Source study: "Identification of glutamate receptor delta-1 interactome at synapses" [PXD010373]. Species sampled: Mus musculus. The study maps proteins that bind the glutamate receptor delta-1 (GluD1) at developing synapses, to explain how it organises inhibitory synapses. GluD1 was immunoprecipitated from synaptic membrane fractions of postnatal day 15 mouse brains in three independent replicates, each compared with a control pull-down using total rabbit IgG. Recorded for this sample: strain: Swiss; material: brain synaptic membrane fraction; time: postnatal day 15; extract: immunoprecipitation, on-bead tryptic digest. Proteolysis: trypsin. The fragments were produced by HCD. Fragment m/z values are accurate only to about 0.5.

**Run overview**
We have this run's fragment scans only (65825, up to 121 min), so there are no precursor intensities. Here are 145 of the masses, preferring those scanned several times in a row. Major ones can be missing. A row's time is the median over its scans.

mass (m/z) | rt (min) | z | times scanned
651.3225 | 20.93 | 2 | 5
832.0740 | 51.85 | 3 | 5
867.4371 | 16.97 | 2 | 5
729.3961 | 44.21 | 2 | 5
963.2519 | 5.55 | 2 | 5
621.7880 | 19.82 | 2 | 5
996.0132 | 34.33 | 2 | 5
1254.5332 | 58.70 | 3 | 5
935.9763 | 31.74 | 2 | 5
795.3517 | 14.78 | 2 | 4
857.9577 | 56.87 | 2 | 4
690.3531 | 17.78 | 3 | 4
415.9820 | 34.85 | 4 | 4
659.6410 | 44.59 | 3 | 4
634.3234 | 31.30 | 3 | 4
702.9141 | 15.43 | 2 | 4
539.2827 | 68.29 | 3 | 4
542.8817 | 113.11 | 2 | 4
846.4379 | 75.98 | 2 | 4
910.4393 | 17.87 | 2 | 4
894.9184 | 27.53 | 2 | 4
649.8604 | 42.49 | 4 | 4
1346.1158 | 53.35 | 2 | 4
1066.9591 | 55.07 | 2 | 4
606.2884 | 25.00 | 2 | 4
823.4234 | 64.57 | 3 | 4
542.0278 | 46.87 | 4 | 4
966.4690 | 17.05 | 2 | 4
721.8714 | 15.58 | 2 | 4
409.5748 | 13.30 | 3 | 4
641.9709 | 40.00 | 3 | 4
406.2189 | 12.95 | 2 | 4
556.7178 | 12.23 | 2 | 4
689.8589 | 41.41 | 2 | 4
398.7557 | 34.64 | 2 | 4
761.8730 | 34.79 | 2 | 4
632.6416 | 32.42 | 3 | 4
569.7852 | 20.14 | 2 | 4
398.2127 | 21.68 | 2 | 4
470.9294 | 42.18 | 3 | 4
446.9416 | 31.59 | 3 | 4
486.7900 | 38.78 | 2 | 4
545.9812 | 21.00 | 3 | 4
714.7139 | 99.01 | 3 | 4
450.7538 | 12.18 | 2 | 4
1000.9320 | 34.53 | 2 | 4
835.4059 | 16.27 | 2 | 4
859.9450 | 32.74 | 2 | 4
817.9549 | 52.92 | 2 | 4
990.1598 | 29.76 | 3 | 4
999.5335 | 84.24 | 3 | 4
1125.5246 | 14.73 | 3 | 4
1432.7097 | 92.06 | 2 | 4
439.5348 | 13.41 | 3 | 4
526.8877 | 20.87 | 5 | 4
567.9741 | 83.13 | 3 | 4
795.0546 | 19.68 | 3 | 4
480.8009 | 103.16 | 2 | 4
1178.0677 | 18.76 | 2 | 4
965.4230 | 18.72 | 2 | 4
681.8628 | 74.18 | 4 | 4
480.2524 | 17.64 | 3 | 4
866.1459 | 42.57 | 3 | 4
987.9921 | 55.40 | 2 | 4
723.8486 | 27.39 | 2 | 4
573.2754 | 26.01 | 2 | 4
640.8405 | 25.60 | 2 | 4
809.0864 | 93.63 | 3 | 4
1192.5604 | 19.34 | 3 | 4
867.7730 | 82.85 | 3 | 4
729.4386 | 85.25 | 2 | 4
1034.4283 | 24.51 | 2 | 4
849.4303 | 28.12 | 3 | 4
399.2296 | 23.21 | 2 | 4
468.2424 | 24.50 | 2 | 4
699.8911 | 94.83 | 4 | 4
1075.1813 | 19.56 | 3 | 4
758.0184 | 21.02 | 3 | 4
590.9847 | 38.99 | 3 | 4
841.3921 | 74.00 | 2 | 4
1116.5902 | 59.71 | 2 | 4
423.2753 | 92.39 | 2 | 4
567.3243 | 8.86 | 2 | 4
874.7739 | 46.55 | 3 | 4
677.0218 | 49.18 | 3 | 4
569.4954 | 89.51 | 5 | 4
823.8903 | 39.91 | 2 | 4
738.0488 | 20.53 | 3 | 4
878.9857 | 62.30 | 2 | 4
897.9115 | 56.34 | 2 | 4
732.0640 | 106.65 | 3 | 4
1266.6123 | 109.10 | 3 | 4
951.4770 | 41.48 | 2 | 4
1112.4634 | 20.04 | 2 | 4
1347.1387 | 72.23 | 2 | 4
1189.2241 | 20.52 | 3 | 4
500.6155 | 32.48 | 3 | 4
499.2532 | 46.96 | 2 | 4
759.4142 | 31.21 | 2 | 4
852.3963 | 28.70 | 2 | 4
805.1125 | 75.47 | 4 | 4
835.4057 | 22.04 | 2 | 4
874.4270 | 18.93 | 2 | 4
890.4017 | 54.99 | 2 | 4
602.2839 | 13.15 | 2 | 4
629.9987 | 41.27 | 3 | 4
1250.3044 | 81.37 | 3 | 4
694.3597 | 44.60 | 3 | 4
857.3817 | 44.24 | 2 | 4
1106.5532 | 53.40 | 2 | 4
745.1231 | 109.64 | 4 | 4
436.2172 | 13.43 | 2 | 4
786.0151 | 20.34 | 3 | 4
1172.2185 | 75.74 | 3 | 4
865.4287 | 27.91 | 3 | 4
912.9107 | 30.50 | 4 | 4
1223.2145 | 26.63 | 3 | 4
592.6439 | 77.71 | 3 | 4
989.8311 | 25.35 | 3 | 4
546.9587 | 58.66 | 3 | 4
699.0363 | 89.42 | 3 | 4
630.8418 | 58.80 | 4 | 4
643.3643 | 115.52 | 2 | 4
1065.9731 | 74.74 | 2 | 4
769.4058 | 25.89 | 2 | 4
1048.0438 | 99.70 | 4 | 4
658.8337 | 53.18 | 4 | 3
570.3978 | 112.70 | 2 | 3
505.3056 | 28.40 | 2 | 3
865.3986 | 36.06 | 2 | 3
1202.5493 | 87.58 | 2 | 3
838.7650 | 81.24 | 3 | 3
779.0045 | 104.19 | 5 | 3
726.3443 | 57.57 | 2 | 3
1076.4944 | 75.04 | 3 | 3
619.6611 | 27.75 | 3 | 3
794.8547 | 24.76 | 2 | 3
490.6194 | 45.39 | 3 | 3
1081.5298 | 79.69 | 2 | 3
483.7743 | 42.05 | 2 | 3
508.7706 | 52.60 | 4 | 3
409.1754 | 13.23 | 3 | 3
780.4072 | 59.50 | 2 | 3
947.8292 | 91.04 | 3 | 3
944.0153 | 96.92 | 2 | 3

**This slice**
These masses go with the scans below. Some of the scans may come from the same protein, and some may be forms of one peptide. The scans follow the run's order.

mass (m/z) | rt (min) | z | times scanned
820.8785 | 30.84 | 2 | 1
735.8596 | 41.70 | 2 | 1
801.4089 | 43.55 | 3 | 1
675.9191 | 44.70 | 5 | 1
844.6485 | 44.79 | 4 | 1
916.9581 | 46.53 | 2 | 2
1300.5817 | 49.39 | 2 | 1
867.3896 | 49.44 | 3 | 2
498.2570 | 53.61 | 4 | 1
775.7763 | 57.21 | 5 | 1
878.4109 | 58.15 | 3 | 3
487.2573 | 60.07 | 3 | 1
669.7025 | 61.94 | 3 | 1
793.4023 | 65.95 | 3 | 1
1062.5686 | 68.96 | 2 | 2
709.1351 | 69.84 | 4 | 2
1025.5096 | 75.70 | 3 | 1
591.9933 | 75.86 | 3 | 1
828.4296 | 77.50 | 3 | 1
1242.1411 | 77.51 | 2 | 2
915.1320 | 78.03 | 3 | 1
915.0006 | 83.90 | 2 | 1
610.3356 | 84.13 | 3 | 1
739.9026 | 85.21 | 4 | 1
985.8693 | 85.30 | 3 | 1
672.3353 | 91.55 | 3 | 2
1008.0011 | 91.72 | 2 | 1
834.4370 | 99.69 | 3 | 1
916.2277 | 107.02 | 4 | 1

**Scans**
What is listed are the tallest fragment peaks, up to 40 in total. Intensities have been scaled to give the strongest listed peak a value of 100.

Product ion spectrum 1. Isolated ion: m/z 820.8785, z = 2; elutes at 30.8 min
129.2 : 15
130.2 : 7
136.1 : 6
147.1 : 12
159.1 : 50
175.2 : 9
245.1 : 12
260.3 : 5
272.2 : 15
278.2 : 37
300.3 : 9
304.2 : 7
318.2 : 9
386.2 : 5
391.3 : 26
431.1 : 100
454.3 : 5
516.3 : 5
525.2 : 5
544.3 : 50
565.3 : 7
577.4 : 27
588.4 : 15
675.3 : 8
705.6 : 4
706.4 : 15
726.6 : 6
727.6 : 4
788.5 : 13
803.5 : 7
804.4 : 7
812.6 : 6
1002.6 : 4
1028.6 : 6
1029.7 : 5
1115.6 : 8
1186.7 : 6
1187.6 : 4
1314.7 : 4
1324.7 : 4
Best hit: M(+15.99)GIASTEEETQAVMK
Confidence in the match: strong
From: E3 ubiquitin-protein ligase MYCBP2 (Mycbp2, Q7TPH6)
Peak annotations: {"y1-H2O": 129.2, "y1": 147.1, "y2-H2O": 260.3, "y2": 278.2, "b3-H2O": 300.3, "b3": 318.2, "b6": 577.4, "b7": 706.4, "y7-H2O": 788.5}

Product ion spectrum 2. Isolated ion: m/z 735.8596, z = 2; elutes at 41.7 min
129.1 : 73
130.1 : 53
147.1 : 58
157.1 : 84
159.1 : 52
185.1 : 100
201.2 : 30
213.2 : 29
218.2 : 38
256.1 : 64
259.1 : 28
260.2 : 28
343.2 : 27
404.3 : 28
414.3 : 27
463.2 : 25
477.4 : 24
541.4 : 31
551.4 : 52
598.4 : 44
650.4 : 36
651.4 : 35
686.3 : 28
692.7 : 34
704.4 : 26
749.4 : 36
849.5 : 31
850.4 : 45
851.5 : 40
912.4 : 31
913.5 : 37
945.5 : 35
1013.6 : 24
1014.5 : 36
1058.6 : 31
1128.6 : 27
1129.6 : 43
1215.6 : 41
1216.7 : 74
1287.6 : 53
Best hit: SPASDTYVVFGEAK
Confidence in the match: very strong
From: NAC-alpha domain-containing protein 1 (Nacad, Q5SWP3)
Peak annotations: {"y1-H2O": 129.1, "y1": 147.1, "a2": 157.1, "b2": 185.1, "y2-NH3": 201.2, "y2": 218.2, "b3": 256.1, "b4": 343.2, "y4": 404.3, "y5": 551.4, "y6": 650.4, "b7-H2O": 704.4, "y7": 749.4, "y8": 912.4, "y9": 1013.6, "y10": 1128.6, "y11": 1215.6}

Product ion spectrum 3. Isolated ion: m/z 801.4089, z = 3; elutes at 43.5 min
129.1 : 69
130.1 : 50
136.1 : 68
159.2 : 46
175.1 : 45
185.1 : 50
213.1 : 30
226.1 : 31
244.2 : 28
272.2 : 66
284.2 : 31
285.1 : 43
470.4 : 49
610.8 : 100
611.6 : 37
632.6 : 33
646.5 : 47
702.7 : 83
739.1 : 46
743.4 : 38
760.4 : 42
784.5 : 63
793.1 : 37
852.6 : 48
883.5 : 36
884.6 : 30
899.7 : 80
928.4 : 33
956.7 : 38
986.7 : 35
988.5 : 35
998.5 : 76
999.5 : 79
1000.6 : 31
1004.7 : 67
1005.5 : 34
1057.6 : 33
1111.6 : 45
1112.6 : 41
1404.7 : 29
Best hit: MSSHGKDPSPGPLIDVSNIPTPR
Confidence in the match: strong
From: Exocyst complex component 4 (Exoc4, O35382)
Peak annotations: {"y1": 175.1, "b4-H2O++": 213.1, "y2": 272.2, "y4": 470.4, "b13++": 646.5, "b14++": 702.7, "b7": 743.4, "b15++": 760.4, "y7": 784.5, "y8": 883.5, "y9": 998.5, "y10": 1111.6, "b14": 1404.7}

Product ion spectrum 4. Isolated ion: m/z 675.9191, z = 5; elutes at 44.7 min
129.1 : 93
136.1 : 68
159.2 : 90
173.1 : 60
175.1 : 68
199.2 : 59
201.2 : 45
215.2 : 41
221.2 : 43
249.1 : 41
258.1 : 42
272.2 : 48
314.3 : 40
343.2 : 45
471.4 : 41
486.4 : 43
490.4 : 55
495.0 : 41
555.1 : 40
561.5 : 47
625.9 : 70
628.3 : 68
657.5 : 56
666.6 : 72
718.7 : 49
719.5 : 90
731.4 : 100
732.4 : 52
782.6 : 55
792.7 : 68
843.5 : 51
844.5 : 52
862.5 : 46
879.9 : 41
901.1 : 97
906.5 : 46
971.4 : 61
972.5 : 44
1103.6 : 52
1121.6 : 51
Best hit: TSSRPAMIGSLTDGSTETFWESGDEDKNKTK
Confidence in the match: strong
From: E3 ubiquitin-protein ligase MYCBP2 (Mycbp2, Q7TPH6)
Peak annotations: {"y1-H2O": 129.1, "Imm-W": 159.2, "b3-H2O": 258.1, "y4": 490.4, "b10++": 495.0, "b7 or b15++": 731.4, "b8": 844.5, "y7": 862.5, "y10": 1121.6}

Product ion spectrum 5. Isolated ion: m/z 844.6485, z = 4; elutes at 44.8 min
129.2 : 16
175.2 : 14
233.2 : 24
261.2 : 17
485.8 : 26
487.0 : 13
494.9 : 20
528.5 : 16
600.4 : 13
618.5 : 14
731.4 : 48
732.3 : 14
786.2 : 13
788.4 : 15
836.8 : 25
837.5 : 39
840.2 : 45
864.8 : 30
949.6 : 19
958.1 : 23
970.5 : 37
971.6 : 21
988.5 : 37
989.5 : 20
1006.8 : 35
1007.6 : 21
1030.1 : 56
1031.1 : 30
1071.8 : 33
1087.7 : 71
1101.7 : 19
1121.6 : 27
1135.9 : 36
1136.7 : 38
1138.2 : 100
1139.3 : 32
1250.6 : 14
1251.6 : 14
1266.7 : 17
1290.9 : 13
Best hit: TSSRPAMIGSLTDGSTETFWESGDEDKNKTK
Confidence in the match: strong
From: E3 ubiquitin-protein ligase MYCBP2 (Mycbp2, Q7TPH6)
Peak annotations: {"y1-H2O": 129.2, "b10++": 494.9, "b6": 600.4, "y5": 618.5, "b7 or b15++": 731.4, "b17-H2O++": 837.5, "p-H2O++++": 840.2, "y16++": 958.1, "b19++": 970.5, "b10": 988.5, "b10 M+1": 989.5, "y18++": 1030.1, "y19++": 1087.7, "b11": 1101.7, "y10": 1121.6, "y20++": 1138.2, "y11": 1250.6, "y23++": 1266.7}

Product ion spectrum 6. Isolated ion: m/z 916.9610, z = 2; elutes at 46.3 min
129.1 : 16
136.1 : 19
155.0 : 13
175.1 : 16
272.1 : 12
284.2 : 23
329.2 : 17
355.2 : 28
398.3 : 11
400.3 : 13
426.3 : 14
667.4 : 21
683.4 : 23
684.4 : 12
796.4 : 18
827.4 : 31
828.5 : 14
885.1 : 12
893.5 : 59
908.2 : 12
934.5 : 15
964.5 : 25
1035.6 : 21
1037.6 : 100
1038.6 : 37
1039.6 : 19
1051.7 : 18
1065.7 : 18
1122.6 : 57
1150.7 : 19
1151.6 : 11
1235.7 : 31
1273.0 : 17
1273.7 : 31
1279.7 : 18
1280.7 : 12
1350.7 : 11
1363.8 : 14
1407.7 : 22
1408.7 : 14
Best hit: PGEAAGAELPLPEAGGPGSR
Confidence in the match: very strong
From: NAC-alpha domain-containing protein 1 (Nacad, Q5SWP3)
Peak annotations: {"b2": 155.0, "y1": 175.1, "b3": 284.2, "b4": 355.2, "y4-H2O or a5": 398.3, "b5": 426.3, "b8": 683.4, "b8 M+1": 684.4, "b9": 796.4, "y9": 827.4, "y9 M+1": 828.5, "b10": 893.5, "p-H2O++": 908.2, "y11": 1037.6, "y11 M+1": 1038.6, "y12": 1150.7, "y12 M+1": 1151.6, "y13": 1279.7, "y13 M+1": 1280.7, "y14": 1350.7, "y15": 1407.7, "y15 M+1": 1408.7}

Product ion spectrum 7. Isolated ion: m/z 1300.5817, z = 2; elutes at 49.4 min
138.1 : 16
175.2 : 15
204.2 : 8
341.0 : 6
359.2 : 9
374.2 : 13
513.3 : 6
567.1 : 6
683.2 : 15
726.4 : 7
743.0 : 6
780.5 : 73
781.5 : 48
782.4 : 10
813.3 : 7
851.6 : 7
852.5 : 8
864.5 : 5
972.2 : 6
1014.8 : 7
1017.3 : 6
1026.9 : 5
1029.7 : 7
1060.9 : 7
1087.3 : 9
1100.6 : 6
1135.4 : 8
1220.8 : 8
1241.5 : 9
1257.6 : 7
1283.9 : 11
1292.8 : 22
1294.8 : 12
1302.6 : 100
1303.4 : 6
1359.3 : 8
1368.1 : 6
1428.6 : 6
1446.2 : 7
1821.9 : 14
Best hit: WESHGESSSELDEYLAPPPDAQR
Confidence in the match: strong
From: NAC-alpha domain-containing protein 1 (Nacad, Q5SWP3)
Peak annotations: {"y1": 175.2, "y3": 374.2, "y6": 683.2, "b6": 726.4, "y13++": 743.0, "y7": 780.5, "b7": 813.3, "y8": 851.6}

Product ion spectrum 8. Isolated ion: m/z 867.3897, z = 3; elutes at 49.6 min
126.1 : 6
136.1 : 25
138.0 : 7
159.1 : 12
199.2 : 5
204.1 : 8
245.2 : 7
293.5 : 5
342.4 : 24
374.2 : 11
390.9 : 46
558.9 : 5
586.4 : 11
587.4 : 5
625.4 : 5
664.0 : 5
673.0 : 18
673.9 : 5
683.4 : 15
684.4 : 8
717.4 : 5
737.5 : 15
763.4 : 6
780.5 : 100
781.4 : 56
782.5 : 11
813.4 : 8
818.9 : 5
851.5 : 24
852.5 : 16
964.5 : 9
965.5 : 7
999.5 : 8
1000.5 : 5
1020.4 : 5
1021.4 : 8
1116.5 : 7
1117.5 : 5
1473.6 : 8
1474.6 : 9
The same neutral mass as scan 7, at another charge and at about the same time. Shared peaks include scan 7's b7, y3, y6, y7 and y8.
Best hit: WESHGESSSELDEYLAPPPDAQR
Confidence in the match: very strong
From: NAC-alpha domain-containing protein 1 (Nacad, Q5SWP3)
Peak annotations: {"Imm-Y": 136.1, "Imm-W": 159.1, "y4++": 245.2, "y6++": 342.4, "y3": 374.2, "y7++": 390.9, "b10++": 558.9, "y5": 586.4, "y5 M+1": 587.4, "b12-H2O++": 664.0, "b12++": 673.0, "y6": 683.4, "y6 M+1": 684.4, "b13++": 737.5, "y7-NH3": 763.4, "y7": 780.5, "y7 M+1": 781.4, "b7": 813.4, "b14++": 818.9, "y8": 851.5, "y8 M+1": 852.5, "y9": 964.5, "b10": 1116.5, "b10 M+1": 1117.5, "b13": 1473.6, "b13 M+1": 1474.6}

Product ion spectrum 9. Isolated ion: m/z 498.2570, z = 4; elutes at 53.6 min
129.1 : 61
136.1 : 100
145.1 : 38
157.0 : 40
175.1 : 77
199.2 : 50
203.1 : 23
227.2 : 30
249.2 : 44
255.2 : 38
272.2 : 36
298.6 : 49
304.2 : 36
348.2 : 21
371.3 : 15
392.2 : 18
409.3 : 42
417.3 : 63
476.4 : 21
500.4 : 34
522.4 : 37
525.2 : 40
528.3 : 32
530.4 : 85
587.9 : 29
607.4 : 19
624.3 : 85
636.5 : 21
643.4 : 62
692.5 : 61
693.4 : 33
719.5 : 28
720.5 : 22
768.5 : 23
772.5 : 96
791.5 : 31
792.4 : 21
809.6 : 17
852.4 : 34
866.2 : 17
Best hit: ATSDADLKEHMVGIIFSR
Confidence in the match: strong
From: E3 ubiquitin-protein ligase MYCBP2 (Mycbp2, Q7TPH6)
Peak annotations: {"a2": 145.1, "y1": 175.1, "y3-NH3": 392.2, "y3": 409.3, "y4": 522.4, "b15+++": 528.3, "y9++": 530.4, "y6": 692.5, "y6 M+1": 693.4, "y7 or b15++": 791.5, "y15++": 866.2}

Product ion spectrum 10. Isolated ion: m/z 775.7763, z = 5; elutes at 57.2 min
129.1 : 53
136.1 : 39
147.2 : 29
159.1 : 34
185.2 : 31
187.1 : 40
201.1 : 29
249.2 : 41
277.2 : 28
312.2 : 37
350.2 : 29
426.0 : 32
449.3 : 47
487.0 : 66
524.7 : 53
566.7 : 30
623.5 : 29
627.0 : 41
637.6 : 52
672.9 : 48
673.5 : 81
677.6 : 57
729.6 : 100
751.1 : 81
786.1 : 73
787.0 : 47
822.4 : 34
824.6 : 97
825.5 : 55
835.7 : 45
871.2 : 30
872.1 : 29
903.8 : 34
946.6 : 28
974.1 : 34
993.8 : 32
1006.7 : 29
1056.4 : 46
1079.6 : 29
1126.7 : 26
Best hit: IVHFSVGHDGSHALLVAEDGSVFFTGSASKGEDGESTK
Confidence in the match: strong
From: E3 ubiquitin-protein ligase MYCBP2 (Mycbp2, Q7TPH6)
Peak annotations: {"y1-H2O": 129.1, "y1": 147.2, "a2": 185.2, "b4++": 249.2, "b3": 350.2, "y13++": 627.0, "b12++": 637.6, "b13++": 672.9, "y14++": 677.6, "b14++": 729.6, "y15++": 751.1, "b15++": 786.1, "y8": 822.4, "y16++": 824.6, "b16++": 835.7, "b17++": 871.2}

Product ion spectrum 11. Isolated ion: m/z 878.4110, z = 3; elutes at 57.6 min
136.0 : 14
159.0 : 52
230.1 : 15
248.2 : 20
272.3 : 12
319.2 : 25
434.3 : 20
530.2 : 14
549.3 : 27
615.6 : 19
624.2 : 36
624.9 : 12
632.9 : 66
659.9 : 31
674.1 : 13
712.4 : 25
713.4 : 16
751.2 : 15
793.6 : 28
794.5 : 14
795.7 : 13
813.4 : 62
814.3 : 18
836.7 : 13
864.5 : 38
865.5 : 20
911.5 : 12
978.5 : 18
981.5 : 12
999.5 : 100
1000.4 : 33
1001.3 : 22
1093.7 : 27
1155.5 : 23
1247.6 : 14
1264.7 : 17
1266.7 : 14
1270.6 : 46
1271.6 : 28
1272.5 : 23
Best hit: unassigned

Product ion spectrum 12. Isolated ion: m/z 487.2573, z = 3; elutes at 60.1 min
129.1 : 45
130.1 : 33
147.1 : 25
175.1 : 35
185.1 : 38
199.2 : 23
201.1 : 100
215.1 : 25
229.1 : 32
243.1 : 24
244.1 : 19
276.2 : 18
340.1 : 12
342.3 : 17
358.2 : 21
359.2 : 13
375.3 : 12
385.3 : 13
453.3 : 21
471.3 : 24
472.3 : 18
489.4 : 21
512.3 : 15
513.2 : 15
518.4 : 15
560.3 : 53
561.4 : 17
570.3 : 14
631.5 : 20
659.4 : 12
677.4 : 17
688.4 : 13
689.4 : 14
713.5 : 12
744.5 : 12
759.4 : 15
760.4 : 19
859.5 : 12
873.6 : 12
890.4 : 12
Best hit: DIELVMAQANVTR
Confidence in the match: very strong
From: NAC-alpha domain-containing protein 1 (Nacad, Q5SWP3)
Peak annotations: {"y1": 175.1, "a2": 201.1, "b2": 229.1, "y2": 276.2, "b3-H2O": 340.1, "b6-H2O++": 342.3, "b3": 358.2, "y3": 375.3, "b4-H2O": 453.3, "b4": 471.3, "y4": 489.4, "y5": 560.3, "y5 M+1": 561.4, "b5": 570.3, "y6": 688.4, "y7": 759.4, "y8": 890.4}

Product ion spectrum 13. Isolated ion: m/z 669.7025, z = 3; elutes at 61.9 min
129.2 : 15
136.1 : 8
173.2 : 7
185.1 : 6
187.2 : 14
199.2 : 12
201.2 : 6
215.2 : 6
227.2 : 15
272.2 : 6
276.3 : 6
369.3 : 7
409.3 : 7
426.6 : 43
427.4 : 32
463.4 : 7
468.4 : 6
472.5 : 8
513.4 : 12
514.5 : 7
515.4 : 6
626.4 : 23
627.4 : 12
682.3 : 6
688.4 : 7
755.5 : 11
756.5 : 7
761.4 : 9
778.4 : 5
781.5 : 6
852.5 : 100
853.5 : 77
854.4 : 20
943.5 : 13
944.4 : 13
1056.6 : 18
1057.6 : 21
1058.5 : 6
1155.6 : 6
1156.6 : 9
Best hit: FKVPSEPSALVPELSPGPR
Confidence in the match: very strong
From: NAC-alpha domain-containing protein 1 (Nacad, Q5SWP3)
Peak annotations: {"y2": 272.2, "b2": 276.3, "y4-NH3": 409.3, "y8++": 426.6, "b9-H2O++": 463.4, "y5": 513.4, "y6": 626.4, "y6 M+1": 627.4, "b13-H2O++": 682.3, "b6": 688.4, "y7": 755.5, "y7 M+1": 756.5, "y8": 852.5, "b9": 943.5, "b10": 1056.6, "b11": 1155.6}

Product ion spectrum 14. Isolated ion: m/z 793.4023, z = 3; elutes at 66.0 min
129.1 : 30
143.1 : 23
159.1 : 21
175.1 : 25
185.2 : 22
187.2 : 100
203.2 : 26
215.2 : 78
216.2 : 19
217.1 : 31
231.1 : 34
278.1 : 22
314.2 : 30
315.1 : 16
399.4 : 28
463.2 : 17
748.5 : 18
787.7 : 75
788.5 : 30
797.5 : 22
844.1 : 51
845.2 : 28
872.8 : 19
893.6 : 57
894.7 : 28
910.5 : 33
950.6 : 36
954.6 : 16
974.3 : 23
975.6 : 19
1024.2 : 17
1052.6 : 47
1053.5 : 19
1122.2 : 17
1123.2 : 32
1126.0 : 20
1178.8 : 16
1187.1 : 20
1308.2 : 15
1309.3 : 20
Best hit: unidentified

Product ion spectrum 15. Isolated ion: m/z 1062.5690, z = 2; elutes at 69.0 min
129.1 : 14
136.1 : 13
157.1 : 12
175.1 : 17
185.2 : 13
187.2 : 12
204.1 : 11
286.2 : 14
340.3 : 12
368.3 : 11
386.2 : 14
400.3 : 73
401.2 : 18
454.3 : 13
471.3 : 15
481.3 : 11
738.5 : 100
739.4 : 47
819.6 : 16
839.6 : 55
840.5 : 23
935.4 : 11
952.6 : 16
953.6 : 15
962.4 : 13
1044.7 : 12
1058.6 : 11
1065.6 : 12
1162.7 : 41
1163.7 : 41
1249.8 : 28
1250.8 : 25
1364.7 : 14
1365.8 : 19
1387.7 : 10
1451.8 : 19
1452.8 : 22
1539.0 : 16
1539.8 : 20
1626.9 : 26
Best hit: ALGGSLSSSDSPLLTPLQPGAR
Confidence in the match: very strong
From: Potassium/sodium hyperpolarization-activated cyclic nucleotide-gated channel 4 (Hcn4, O70507)
Peak annotations: {"a2 or y1-H2O": 157.1, "y1": 175.1, "b2": 185.2, "y3-NH3": 286.2, "b5-H2O": 368.3, "b5": 386.2, "y4": 400.3, "y4 M+1": 401.2, "a6": 471.3, "b6-H2O": 481.3, "y7": 738.5, "y7 M+1": 739.4, "y8": 839.6, "y8 M+1": 840.5, "y9": 952.6, "b11": 962.4, "y10": 1065.6, "y11": 1162.7, "y12": 1249.8, "y12 M+1": 1250.8, "y13": 1364.7, "y14": 1451.8, "y14 M+1": 1452.8, "y15": 1539.0, "y15 M+1": 1539.8}

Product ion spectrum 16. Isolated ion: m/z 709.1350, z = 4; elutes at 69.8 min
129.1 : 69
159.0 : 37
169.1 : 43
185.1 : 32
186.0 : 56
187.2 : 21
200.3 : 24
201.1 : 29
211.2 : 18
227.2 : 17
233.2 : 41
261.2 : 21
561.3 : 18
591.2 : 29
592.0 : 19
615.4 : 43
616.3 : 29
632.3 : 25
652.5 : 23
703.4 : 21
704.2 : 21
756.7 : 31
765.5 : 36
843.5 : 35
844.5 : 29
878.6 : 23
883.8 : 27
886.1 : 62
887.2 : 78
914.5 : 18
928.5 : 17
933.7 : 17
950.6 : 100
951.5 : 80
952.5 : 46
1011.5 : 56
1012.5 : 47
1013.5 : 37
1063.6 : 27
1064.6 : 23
Best hit: GQLGRPILDIPYWNAKPAPMPNIGSK
Confidence in the match: strong
From: E3 ubiquitin-protein ligase MYCBP2 (Mycbp2, Q7TPH6)
Peak annotations: {"y1-H2O": 129.1, "Imm-W": 159.0, "b2-NH3": 169.1, "b2": 186.0, "y16+++": 591.2, "y6": 615.4, "y8": 843.5, "y24+++": 883.8, "y16++": 886.1, "y9": 914.5, "y17-H2O++ or b9-NH3": 933.7, "b9": 950.6, "y10": 1011.5, "b10": 1063.6, "b10 M+1": 1064.6}

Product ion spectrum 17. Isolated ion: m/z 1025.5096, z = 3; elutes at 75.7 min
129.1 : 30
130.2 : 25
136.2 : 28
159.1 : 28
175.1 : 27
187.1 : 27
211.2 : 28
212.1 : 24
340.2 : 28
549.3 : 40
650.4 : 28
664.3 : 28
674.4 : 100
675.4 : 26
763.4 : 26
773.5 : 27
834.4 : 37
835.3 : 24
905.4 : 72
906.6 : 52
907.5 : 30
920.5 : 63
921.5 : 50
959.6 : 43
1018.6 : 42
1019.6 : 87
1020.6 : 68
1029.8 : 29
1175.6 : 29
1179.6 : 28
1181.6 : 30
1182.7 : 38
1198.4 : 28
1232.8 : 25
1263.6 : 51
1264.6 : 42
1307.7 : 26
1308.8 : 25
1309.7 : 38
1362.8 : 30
Best hit: LSRGEYVDVPFPNQYQYIAAVDYNPR
Confidence in the match: very strong
From: Adhesion G protein-coupled receptor L2 (Adgrl2, Q8JZZ7)
Peak annotations: {"Imm-Y": 136.2, "y1": 175.1, "b3-NH3": 340.2, "y4": 549.3, "y5": 664.3, "y6": 763.4, "y7": 834.4, "y7 M+1": 835.3, "y8": 905.4, "b8": 920.5, "y9": 1018.6, "b9": 1019.6, "b9 M+1": 1020.6, "y10": 1181.6, "b11 or b22++": 1263.6, "y11": 1309.7}

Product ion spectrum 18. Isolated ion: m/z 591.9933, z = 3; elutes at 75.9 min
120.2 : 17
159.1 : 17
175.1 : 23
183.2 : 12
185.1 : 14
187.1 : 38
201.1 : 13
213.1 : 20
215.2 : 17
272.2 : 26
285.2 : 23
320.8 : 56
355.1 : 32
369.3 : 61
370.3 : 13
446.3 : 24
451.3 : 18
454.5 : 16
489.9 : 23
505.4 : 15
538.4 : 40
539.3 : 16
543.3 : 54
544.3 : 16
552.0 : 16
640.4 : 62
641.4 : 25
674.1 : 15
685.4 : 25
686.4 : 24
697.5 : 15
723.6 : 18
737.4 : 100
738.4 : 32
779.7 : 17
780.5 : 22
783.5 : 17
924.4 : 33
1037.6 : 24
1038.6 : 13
Best hit: GGLGLLEHFLPPPPSSR
Confidence in the match: very strong
From: Potassium/sodium hyperpolarization-activated cyclic nucleotide-gated channel 4 (Hcn4, O70507)
Peak annotations: {"Imm-F": 120.2, "y1": 175.1, "y5++": 272.2, "b4": 285.2, "y6++ or b7++": 320.8, "y7++": 369.3, "y4": 446.3, "y5": 543.3, "y5 M+1": 544.3, "y6 or b7": 640.4, "y7": 737.4, "y7 M+1": 738.4, "b9": 924.4, "b10": 1037.6, "b10 M+1": 1038.6}

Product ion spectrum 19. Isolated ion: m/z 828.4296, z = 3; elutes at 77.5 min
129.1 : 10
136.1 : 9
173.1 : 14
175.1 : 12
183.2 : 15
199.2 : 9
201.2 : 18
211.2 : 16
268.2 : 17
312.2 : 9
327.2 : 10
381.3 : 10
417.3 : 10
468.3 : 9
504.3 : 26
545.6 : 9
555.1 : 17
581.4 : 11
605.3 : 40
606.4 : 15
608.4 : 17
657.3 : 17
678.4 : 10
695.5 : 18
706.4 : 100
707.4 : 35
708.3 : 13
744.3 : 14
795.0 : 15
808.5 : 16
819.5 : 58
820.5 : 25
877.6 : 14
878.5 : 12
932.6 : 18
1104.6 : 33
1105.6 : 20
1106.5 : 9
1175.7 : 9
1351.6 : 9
Best hit: VTPGILNLSPDNSAGDLLTTSQNR
Confidence in the match: very strong
From: NAC-alpha domain-containing protein 1 (Nacad, Q5SWP3)
Peak annotations: {"a2": 173.1, "y1": 175.1, "b2-H2O": 183.2, "b2": 201.2, "a4": 327.2, "y3": 417.3, "b5": 468.3, "y4": 504.3, "b6": 581.4, "y5": 605.3, "y5 M+1": 606.4, "b7-NH3": 678.4, "b7": 695.5, "y6": 706.4, "y6 M+1": 707.4, "y15++": 795.0, "b8": 808.5, "y7": 819.5, "y7 M+1": 820.5, "b9-H2O": 877.6, "y8": 932.6, "y10": 1104.6, "y10 M+1": 1105.6, "y11": 1175.7}

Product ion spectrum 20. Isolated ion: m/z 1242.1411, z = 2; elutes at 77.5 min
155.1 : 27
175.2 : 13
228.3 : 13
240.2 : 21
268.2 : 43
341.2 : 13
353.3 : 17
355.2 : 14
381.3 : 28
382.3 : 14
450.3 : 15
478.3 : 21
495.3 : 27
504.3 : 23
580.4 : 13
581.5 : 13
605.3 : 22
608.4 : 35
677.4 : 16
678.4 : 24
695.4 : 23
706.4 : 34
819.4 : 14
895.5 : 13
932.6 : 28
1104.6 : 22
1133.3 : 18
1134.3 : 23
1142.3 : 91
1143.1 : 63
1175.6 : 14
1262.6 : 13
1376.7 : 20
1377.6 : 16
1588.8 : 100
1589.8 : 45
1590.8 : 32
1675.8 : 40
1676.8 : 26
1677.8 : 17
Same neutral mass as scan 19, at another charge and at about the same time. The peaks in common include scan 19's y1, y4, y5, y6, y7, y8, y10 and y11.
Best hit: VTPGILNLSPDNSAGDLLTTSQNR
Confidence in the match: very strong
From: NAC-alpha domain-containing protein 1 (Nacad, Q5SWP3)
Peak annotations: {"y1": 175.2, "b4": 355.2, "b5-H2O": 450.3, "y4": 504.3, "y5": 605.3, "b7-H2O": 677.4, "b7-NH3": 678.4, "b7": 695.4, "y6": 706.4, "y7": 819.4, "b9": 895.5, "y8": 932.6, "y10": 1104.6, "y22-H2O++": 1133.3, "y22++": 1142.3, "y11": 1175.6, "y12": 1262.6, "y13": 1376.7, "y13 M+1": 1377.6, "y15": 1588.8, "y15 M+1": 1589.8, "y16": 1675.8, "y16 M+1": 1676.8}

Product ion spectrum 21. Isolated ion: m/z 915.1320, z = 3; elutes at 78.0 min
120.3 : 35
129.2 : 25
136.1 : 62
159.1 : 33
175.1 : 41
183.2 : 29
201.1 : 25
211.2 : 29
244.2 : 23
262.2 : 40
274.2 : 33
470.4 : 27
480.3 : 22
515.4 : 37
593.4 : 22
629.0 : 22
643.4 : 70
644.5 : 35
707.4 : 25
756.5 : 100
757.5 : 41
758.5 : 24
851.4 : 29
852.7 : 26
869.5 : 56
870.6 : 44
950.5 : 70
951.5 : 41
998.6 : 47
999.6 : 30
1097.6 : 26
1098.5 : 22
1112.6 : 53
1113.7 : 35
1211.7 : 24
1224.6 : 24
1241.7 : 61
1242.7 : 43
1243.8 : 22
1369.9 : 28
Best hit: VQHDLNSGVFNYQENEIIQQIVR
Confidence in the match: very strong
From: Potassium/sodium hyperpolarization-activated cyclic nucleotide-gated channel 4 (Hcn4, O70507)
Peak annotations: {"Imm-F": 120.3, "Imm-Y": 136.1, "y1": 175.1, "b3++": 183.2, "y2": 274.2, "b4": 480.3, "y4": 515.4, "b5": 593.4, "y5": 643.4, "y5 M+1": 644.5, "b6": 707.4, "y6": 756.5, "y6 M+1": 757.5, "b8": 851.4, "y7": 869.5, "b9": 950.5, "b9 M+1": 951.5, "y8": 998.6, "y8 M+1": 999.6, "b10": 1097.6, "b10 M+1": 1098.5, "y9": 1112.6, "y9 M+1": 1113.7, "b11": 1211.7, "y10-NH3": 1224.6, "y10": 1241.7, "y10 M+1": 1242.7, "y11": 1369.9}

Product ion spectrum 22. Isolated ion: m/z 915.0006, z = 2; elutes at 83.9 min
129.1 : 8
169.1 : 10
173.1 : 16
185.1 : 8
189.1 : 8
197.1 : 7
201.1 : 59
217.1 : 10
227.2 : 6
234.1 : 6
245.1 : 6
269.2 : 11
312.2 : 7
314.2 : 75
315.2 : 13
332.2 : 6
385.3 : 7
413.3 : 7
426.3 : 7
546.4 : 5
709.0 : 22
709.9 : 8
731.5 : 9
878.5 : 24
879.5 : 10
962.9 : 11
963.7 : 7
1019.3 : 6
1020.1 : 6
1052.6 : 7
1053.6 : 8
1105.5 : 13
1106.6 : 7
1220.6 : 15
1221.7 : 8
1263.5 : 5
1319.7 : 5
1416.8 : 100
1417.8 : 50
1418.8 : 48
Best hit: SLLVPVDNIFNASQGVR
Confidence in the match: very strong
From: E3 ubiquitin-protein ligase MYCBP2 (Mycbp2, Q7TPH6)
Peak annotations: {"a2": 173.1, "b2": 201.1, "b3": 314.2, "a4": 385.3, "b4": 413.3, "y5": 546.4, "y13++": 709.0, "y7": 731.5, "y8": 878.5, "y8 M+1": 879.5, "y10": 1105.5, "y10 M+1": 1106.6, "y11": 1220.6, "y11 M+1": 1221.7, "y12": 1319.7, "y13": 1416.8, "y13 M+1": 1417.8}

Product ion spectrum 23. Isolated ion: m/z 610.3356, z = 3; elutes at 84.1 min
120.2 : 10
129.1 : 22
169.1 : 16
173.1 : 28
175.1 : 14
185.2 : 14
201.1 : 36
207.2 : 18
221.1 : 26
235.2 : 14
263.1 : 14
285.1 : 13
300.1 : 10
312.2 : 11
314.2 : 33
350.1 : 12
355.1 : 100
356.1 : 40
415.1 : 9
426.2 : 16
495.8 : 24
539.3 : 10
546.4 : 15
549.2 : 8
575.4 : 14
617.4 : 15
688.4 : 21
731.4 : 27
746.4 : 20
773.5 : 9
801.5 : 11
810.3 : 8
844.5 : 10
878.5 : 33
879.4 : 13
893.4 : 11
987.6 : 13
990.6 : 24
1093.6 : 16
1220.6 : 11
The same neutral mass as scan 22, in a different charge state and at about the same time. Recurring here: scan 22's b2, b3, y5, y7, y8 and y11.
Best hit: SLLVPVDNIFNASQGVR
Confidence in the match: very strong
From: E3 ubiquitin-protein ligase MYCBP2 (Mycbp2, Q7TPH6)
Peak annotations: {"Imm-F": 120.2, "a2": 173.1, "y1": 175.1, "b2": 201.1, "b4++": 207.2, "b3": 314.2, "y5": 546.4, "y6": 617.4, "y7": 731.4, "y8": 878.5, "y8 M+1": 879.4, "y11": 1220.6}

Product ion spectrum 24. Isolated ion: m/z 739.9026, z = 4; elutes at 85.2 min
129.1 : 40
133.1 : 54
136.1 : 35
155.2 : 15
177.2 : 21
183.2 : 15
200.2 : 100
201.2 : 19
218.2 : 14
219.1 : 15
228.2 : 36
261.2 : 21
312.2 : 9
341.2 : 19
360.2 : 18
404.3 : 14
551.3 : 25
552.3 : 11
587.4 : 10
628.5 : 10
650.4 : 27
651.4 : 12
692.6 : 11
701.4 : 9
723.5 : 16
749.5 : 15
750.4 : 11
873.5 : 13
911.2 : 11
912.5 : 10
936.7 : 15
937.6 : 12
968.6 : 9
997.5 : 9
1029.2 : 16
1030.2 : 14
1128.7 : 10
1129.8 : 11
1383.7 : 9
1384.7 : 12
Best hit: NILFVIAKPDVFKSPASDTYVVFGEAK selected as M+1
Confidence in the match: very strong
From: NAC-alpha domain-containing protein 1 (Nacad, Q5SWP3)
Peak annotations: {"y1-H2O": 129.1, "Imm-Y": 136.1, "a2 or y2-H2O": 200.2, "y2": 218.2, "b2": 228.2, "b3": 341.2, "y4": 404.3, "y5": 551.3, "y5 M+1": 552.3, "b5": 587.4, "y6": 650.4, "y6 M+1": 651.4, "y13++": 692.6, "y7": 749.5, "y16++": 873.5, "y8": 912.5, "y19++": 1029.2, "y10": 1128.7, "y13": 1383.7}

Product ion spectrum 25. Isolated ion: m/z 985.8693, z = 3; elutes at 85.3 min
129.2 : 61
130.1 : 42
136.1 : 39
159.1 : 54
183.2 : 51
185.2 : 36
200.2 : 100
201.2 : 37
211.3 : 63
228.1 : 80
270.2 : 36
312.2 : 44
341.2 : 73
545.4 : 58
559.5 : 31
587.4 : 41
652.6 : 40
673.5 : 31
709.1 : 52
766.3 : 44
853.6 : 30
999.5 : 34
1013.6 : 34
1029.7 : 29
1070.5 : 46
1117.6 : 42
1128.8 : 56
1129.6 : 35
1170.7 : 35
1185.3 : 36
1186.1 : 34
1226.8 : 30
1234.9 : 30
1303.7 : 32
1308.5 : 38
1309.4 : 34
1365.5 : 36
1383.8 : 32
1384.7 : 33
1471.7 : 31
Best hit: NILFVIAKPDVFKSPASDTYVVFGEAK
Confidence in the match: strong
From: NAC-alpha domain-containing protein 1 (Nacad, Q5SWP3)
Peak annotations: {"y1-H2O": 129.2, "Imm-Y": 136.1, "a2 or y2-H2O": 200.2, "b2": 228.1, "b3": 341.2, "b5": 587.4, "y9": 1013.6, "y21++ or y10": 1128.8, "y22++": 1185.3, "y23++": 1234.9, "y24++": 1308.5, "y13": 1383.8, "y13 M+1": 1384.7}

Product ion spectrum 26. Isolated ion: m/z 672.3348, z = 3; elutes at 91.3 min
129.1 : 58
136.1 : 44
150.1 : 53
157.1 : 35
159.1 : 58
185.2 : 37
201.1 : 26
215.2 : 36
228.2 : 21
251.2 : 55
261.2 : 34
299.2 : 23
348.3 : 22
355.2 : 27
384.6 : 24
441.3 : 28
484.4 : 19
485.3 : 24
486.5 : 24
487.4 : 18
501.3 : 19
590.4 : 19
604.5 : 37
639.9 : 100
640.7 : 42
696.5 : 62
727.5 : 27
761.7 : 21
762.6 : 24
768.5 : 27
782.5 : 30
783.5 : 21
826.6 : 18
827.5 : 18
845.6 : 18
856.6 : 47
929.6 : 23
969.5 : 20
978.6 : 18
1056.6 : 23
Best hit: ALKDNHSDIVNAIMELTM
Confidence in the match: very strong
From: NAC-alpha domain-containing protein 1 (Nacad, Q5SWP3)
Peak annotations: {"y1": 150.1, "a2 or b3++": 157.1, "b2": 185.2, "y2": 251.2, "b8++": 441.3, "b11++": 604.5, "b12++": 639.9, "b13++": 696.5, "b15++": 826.6}

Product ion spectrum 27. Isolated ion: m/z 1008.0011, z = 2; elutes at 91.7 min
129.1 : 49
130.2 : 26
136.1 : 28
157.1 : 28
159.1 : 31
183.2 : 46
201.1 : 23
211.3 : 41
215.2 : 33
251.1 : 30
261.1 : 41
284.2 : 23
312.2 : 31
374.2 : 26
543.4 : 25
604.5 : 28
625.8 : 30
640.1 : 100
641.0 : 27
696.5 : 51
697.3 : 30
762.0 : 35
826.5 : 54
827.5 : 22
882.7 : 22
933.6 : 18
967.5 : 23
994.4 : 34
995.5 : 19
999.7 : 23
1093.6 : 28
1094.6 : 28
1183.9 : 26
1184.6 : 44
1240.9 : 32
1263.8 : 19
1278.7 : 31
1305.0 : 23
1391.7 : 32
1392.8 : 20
Same neutral mass as scan 26, in a different charge state and at about the same time. Recurring here: that scan's b11++, b12++, b13++, b15++ and y2.
Best hit: ALKDNHSDIVNAIMELTM
Confidence in the match: very strong
From: NAC-alpha domain-containing protein 1 (Nacad, Q5SWP3)
Peak annotations: {"a2": 157.1, "y2": 251.1, "b11++": 604.5, "b12++": 640.1, "b13++": 696.5, "b14++": 762.0, "b15++": 826.5, "b17++": 933.6, "b9": 994.4, "b9 M+1": 995.5, "b10": 1093.6, "b12": 1278.7, "b13": 1391.7, "b13 M+1": 1392.8}

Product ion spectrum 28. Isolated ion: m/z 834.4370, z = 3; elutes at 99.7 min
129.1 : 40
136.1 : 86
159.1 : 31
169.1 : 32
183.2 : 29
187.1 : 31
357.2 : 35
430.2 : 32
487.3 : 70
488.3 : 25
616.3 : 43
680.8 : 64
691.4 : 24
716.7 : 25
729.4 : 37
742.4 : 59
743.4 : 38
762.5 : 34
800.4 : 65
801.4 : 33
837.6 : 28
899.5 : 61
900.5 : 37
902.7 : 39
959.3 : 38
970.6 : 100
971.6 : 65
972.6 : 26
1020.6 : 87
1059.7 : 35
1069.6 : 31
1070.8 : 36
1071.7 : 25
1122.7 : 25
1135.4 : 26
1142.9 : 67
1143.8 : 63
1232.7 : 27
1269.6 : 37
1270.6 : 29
Best hit: KEEGQGLPSTLEYVAVALEGPWK
Confidence in the match: very strong
From: NAC-alpha domain-containing protein 1 (Nacad, Q5SWP3)
Peak annotations: {"y1-H2O": 129.1, "Imm-Y": 136.1, "Imm-W": 159.1, "y3": 430.2, "y4": 487.3, "y4 M+1": 488.3, "y5": 616.3, "b13++": 716.7, "y6": 729.4, "b7": 742.4, "y7": 800.4, "y7 M+1": 801.4, "y8": 899.5, "y8 M+1": 900.5, "y9": 970.6, "y9 M+1": 971.6, "y10": 1069.6, "y21++": 1122.7, "y11": 1232.7, "b12": 1269.6, "b12 M+1": 1270.6}

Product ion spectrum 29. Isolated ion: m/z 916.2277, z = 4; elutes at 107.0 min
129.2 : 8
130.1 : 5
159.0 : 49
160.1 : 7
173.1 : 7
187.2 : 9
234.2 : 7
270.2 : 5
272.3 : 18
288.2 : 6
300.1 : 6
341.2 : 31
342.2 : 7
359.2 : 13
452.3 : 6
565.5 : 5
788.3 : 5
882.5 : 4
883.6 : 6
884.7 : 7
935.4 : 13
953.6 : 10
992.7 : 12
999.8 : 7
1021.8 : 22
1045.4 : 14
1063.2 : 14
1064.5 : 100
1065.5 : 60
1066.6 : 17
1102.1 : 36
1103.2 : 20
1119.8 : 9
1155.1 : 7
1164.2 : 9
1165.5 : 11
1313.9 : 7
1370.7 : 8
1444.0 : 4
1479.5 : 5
Best hit: ATWIGASGDQTFLRIDEALINSHVLATSEIFASK
Confidence in the match: strong
From: E3 ubiquitin-protein ligase MYCBP2 (Mycbp2, Q7TPH6)
Peak annotations: {"y1-H2O": 129.2, "Imm-W": 159.0, "b2": 173.1, "y2": 234.2, "y3-NH3": 288.2, "b3-H2O": 341.2, "b3": 359.2, "y4": 452.3, "y5": 565.5, "y8": 882.5, "y25+++ or y9-H2O": 935.4, "y9": 953.6, "y27+++": 992.7, "y28+++": 1021.8, "y29+++": 1045.4, "y30+++": 1064.5, "y10": 1066.6, "y31+++": 1102.1, "y32+++": 1164.2, "y11": 1165.5, "y27-H2O++": 1479.5}

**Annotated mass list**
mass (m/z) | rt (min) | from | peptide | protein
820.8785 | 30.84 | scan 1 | M(+15.99)GIASTEEETQAVMK | Mycbp2
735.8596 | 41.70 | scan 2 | SPASDTYVVFGEAK | Nacad
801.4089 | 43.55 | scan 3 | MSSHGKDPSPGPLIDVSNIPTPR | Exoc4
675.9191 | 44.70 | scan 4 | TSSRPAMIGSLTDGSTETFWESGDEDKNKTK | Mycbp2
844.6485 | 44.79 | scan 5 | TSSRPAMIGSLTDGSTETFWESGDEDKNKTK | Mycbp2
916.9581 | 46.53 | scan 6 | PGEAAGAELPLPEAGGPGSR | Nacad
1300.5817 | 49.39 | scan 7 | WESHGESSSELDEYLAPPPDAQR | Nacad
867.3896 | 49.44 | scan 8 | WESHGESSSELDEYLAPPPDAQR | Nacad
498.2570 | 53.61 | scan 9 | ATSDADLKEHMVGIIFSR | Mycbp2
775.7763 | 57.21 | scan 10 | IVHFSVGHDGSHALLVAEDGSVFFTGSASKGEDGESTK | Mycbp2
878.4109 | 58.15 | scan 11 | unlabelled | -
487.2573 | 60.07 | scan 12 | DIELVMAQANVTR | Nacad
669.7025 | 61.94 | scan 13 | FKVPSEPSALVPELSPGPR | Nacad
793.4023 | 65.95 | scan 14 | unlabelled | -
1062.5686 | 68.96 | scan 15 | ALGGSLSSSDSPLLTPLQPGAR | Hcn4
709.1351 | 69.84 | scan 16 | GQLGRPILDIPYWNAKPAPMPNIGSK | Mycbp2
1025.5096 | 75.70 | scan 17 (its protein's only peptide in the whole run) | LSRGEYVDVPFPNQYQYIAAVDYNPR | Adgrl2 (rests on one peptide)
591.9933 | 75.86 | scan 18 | GGLGLLEHFLPPPPSSR | Hcn4
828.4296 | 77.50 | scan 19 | VTPGILNLSPDNSAGDLLTTSQNR | Nacad
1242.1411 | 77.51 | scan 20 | VTPGILNLSPDNSAGDLLTTSQNR | Nacad
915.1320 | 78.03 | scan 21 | VQHDLNSGVFNYQENEIIQQIVR | Hcn4
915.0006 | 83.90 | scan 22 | SLLVPVDNIFNASQGVR | Mycbp2
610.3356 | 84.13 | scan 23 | SLLVPVDNIFNASQGVR | Mycbp2
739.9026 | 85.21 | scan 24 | NILFVIAKPDVFKSPASDTYVVFGEAK selected as M+1 | Nacad
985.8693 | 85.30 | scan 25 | NILFVIAKPDVFKSPASDTYVVFGEAK | Nacad
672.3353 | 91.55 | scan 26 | ALKDNHSDIVNAIMELTM | Nacad
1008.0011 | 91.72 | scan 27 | ALKDNHSDIVNAIMELTM | Nacad
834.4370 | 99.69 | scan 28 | KEEGQGLPSTLEYVAVALEGPWK | Nacad
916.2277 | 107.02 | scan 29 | ATWIGASGDQTFLRIDEALINSHVLATSEIFASK | Mycbp2

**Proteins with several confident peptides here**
- Scans 1, 4, 5, 9, 10, 16, 22, 23 and 29: 7 peptides of E3 ubiquitin-protein ligase MYCBP2 (Mycbp2, Q7TPH6). These scans cover residues 582-619, 1021-1046, 1051-1084, 1210-1224, 2542-2558, 3821-3851 and 4013-4030 of its 4749 residues.
- Scans 2, 6, 7, 8, 12, 13, 19, 20, 24, 25, 26, 27 and 28: 9 peptides of NAC-alpha domain-containing protein 1 (Nacad, Q5SWP3). These scans cover residues 70-89, 625-647, 1117-1140, 1283-1305, 1385-1411, 1427-1445, 1469-1481 and 1487-1504 of its 1504 residues.
- Scans 15, 18 and 21: 3 peptides of Potassium/sodium hyperpolarization-activated cyclic nucleotide-gated channel 4 (Hcn4, O70507). These scans cover residues 725-747, 914-935 and 951-967 of its 1201 residues.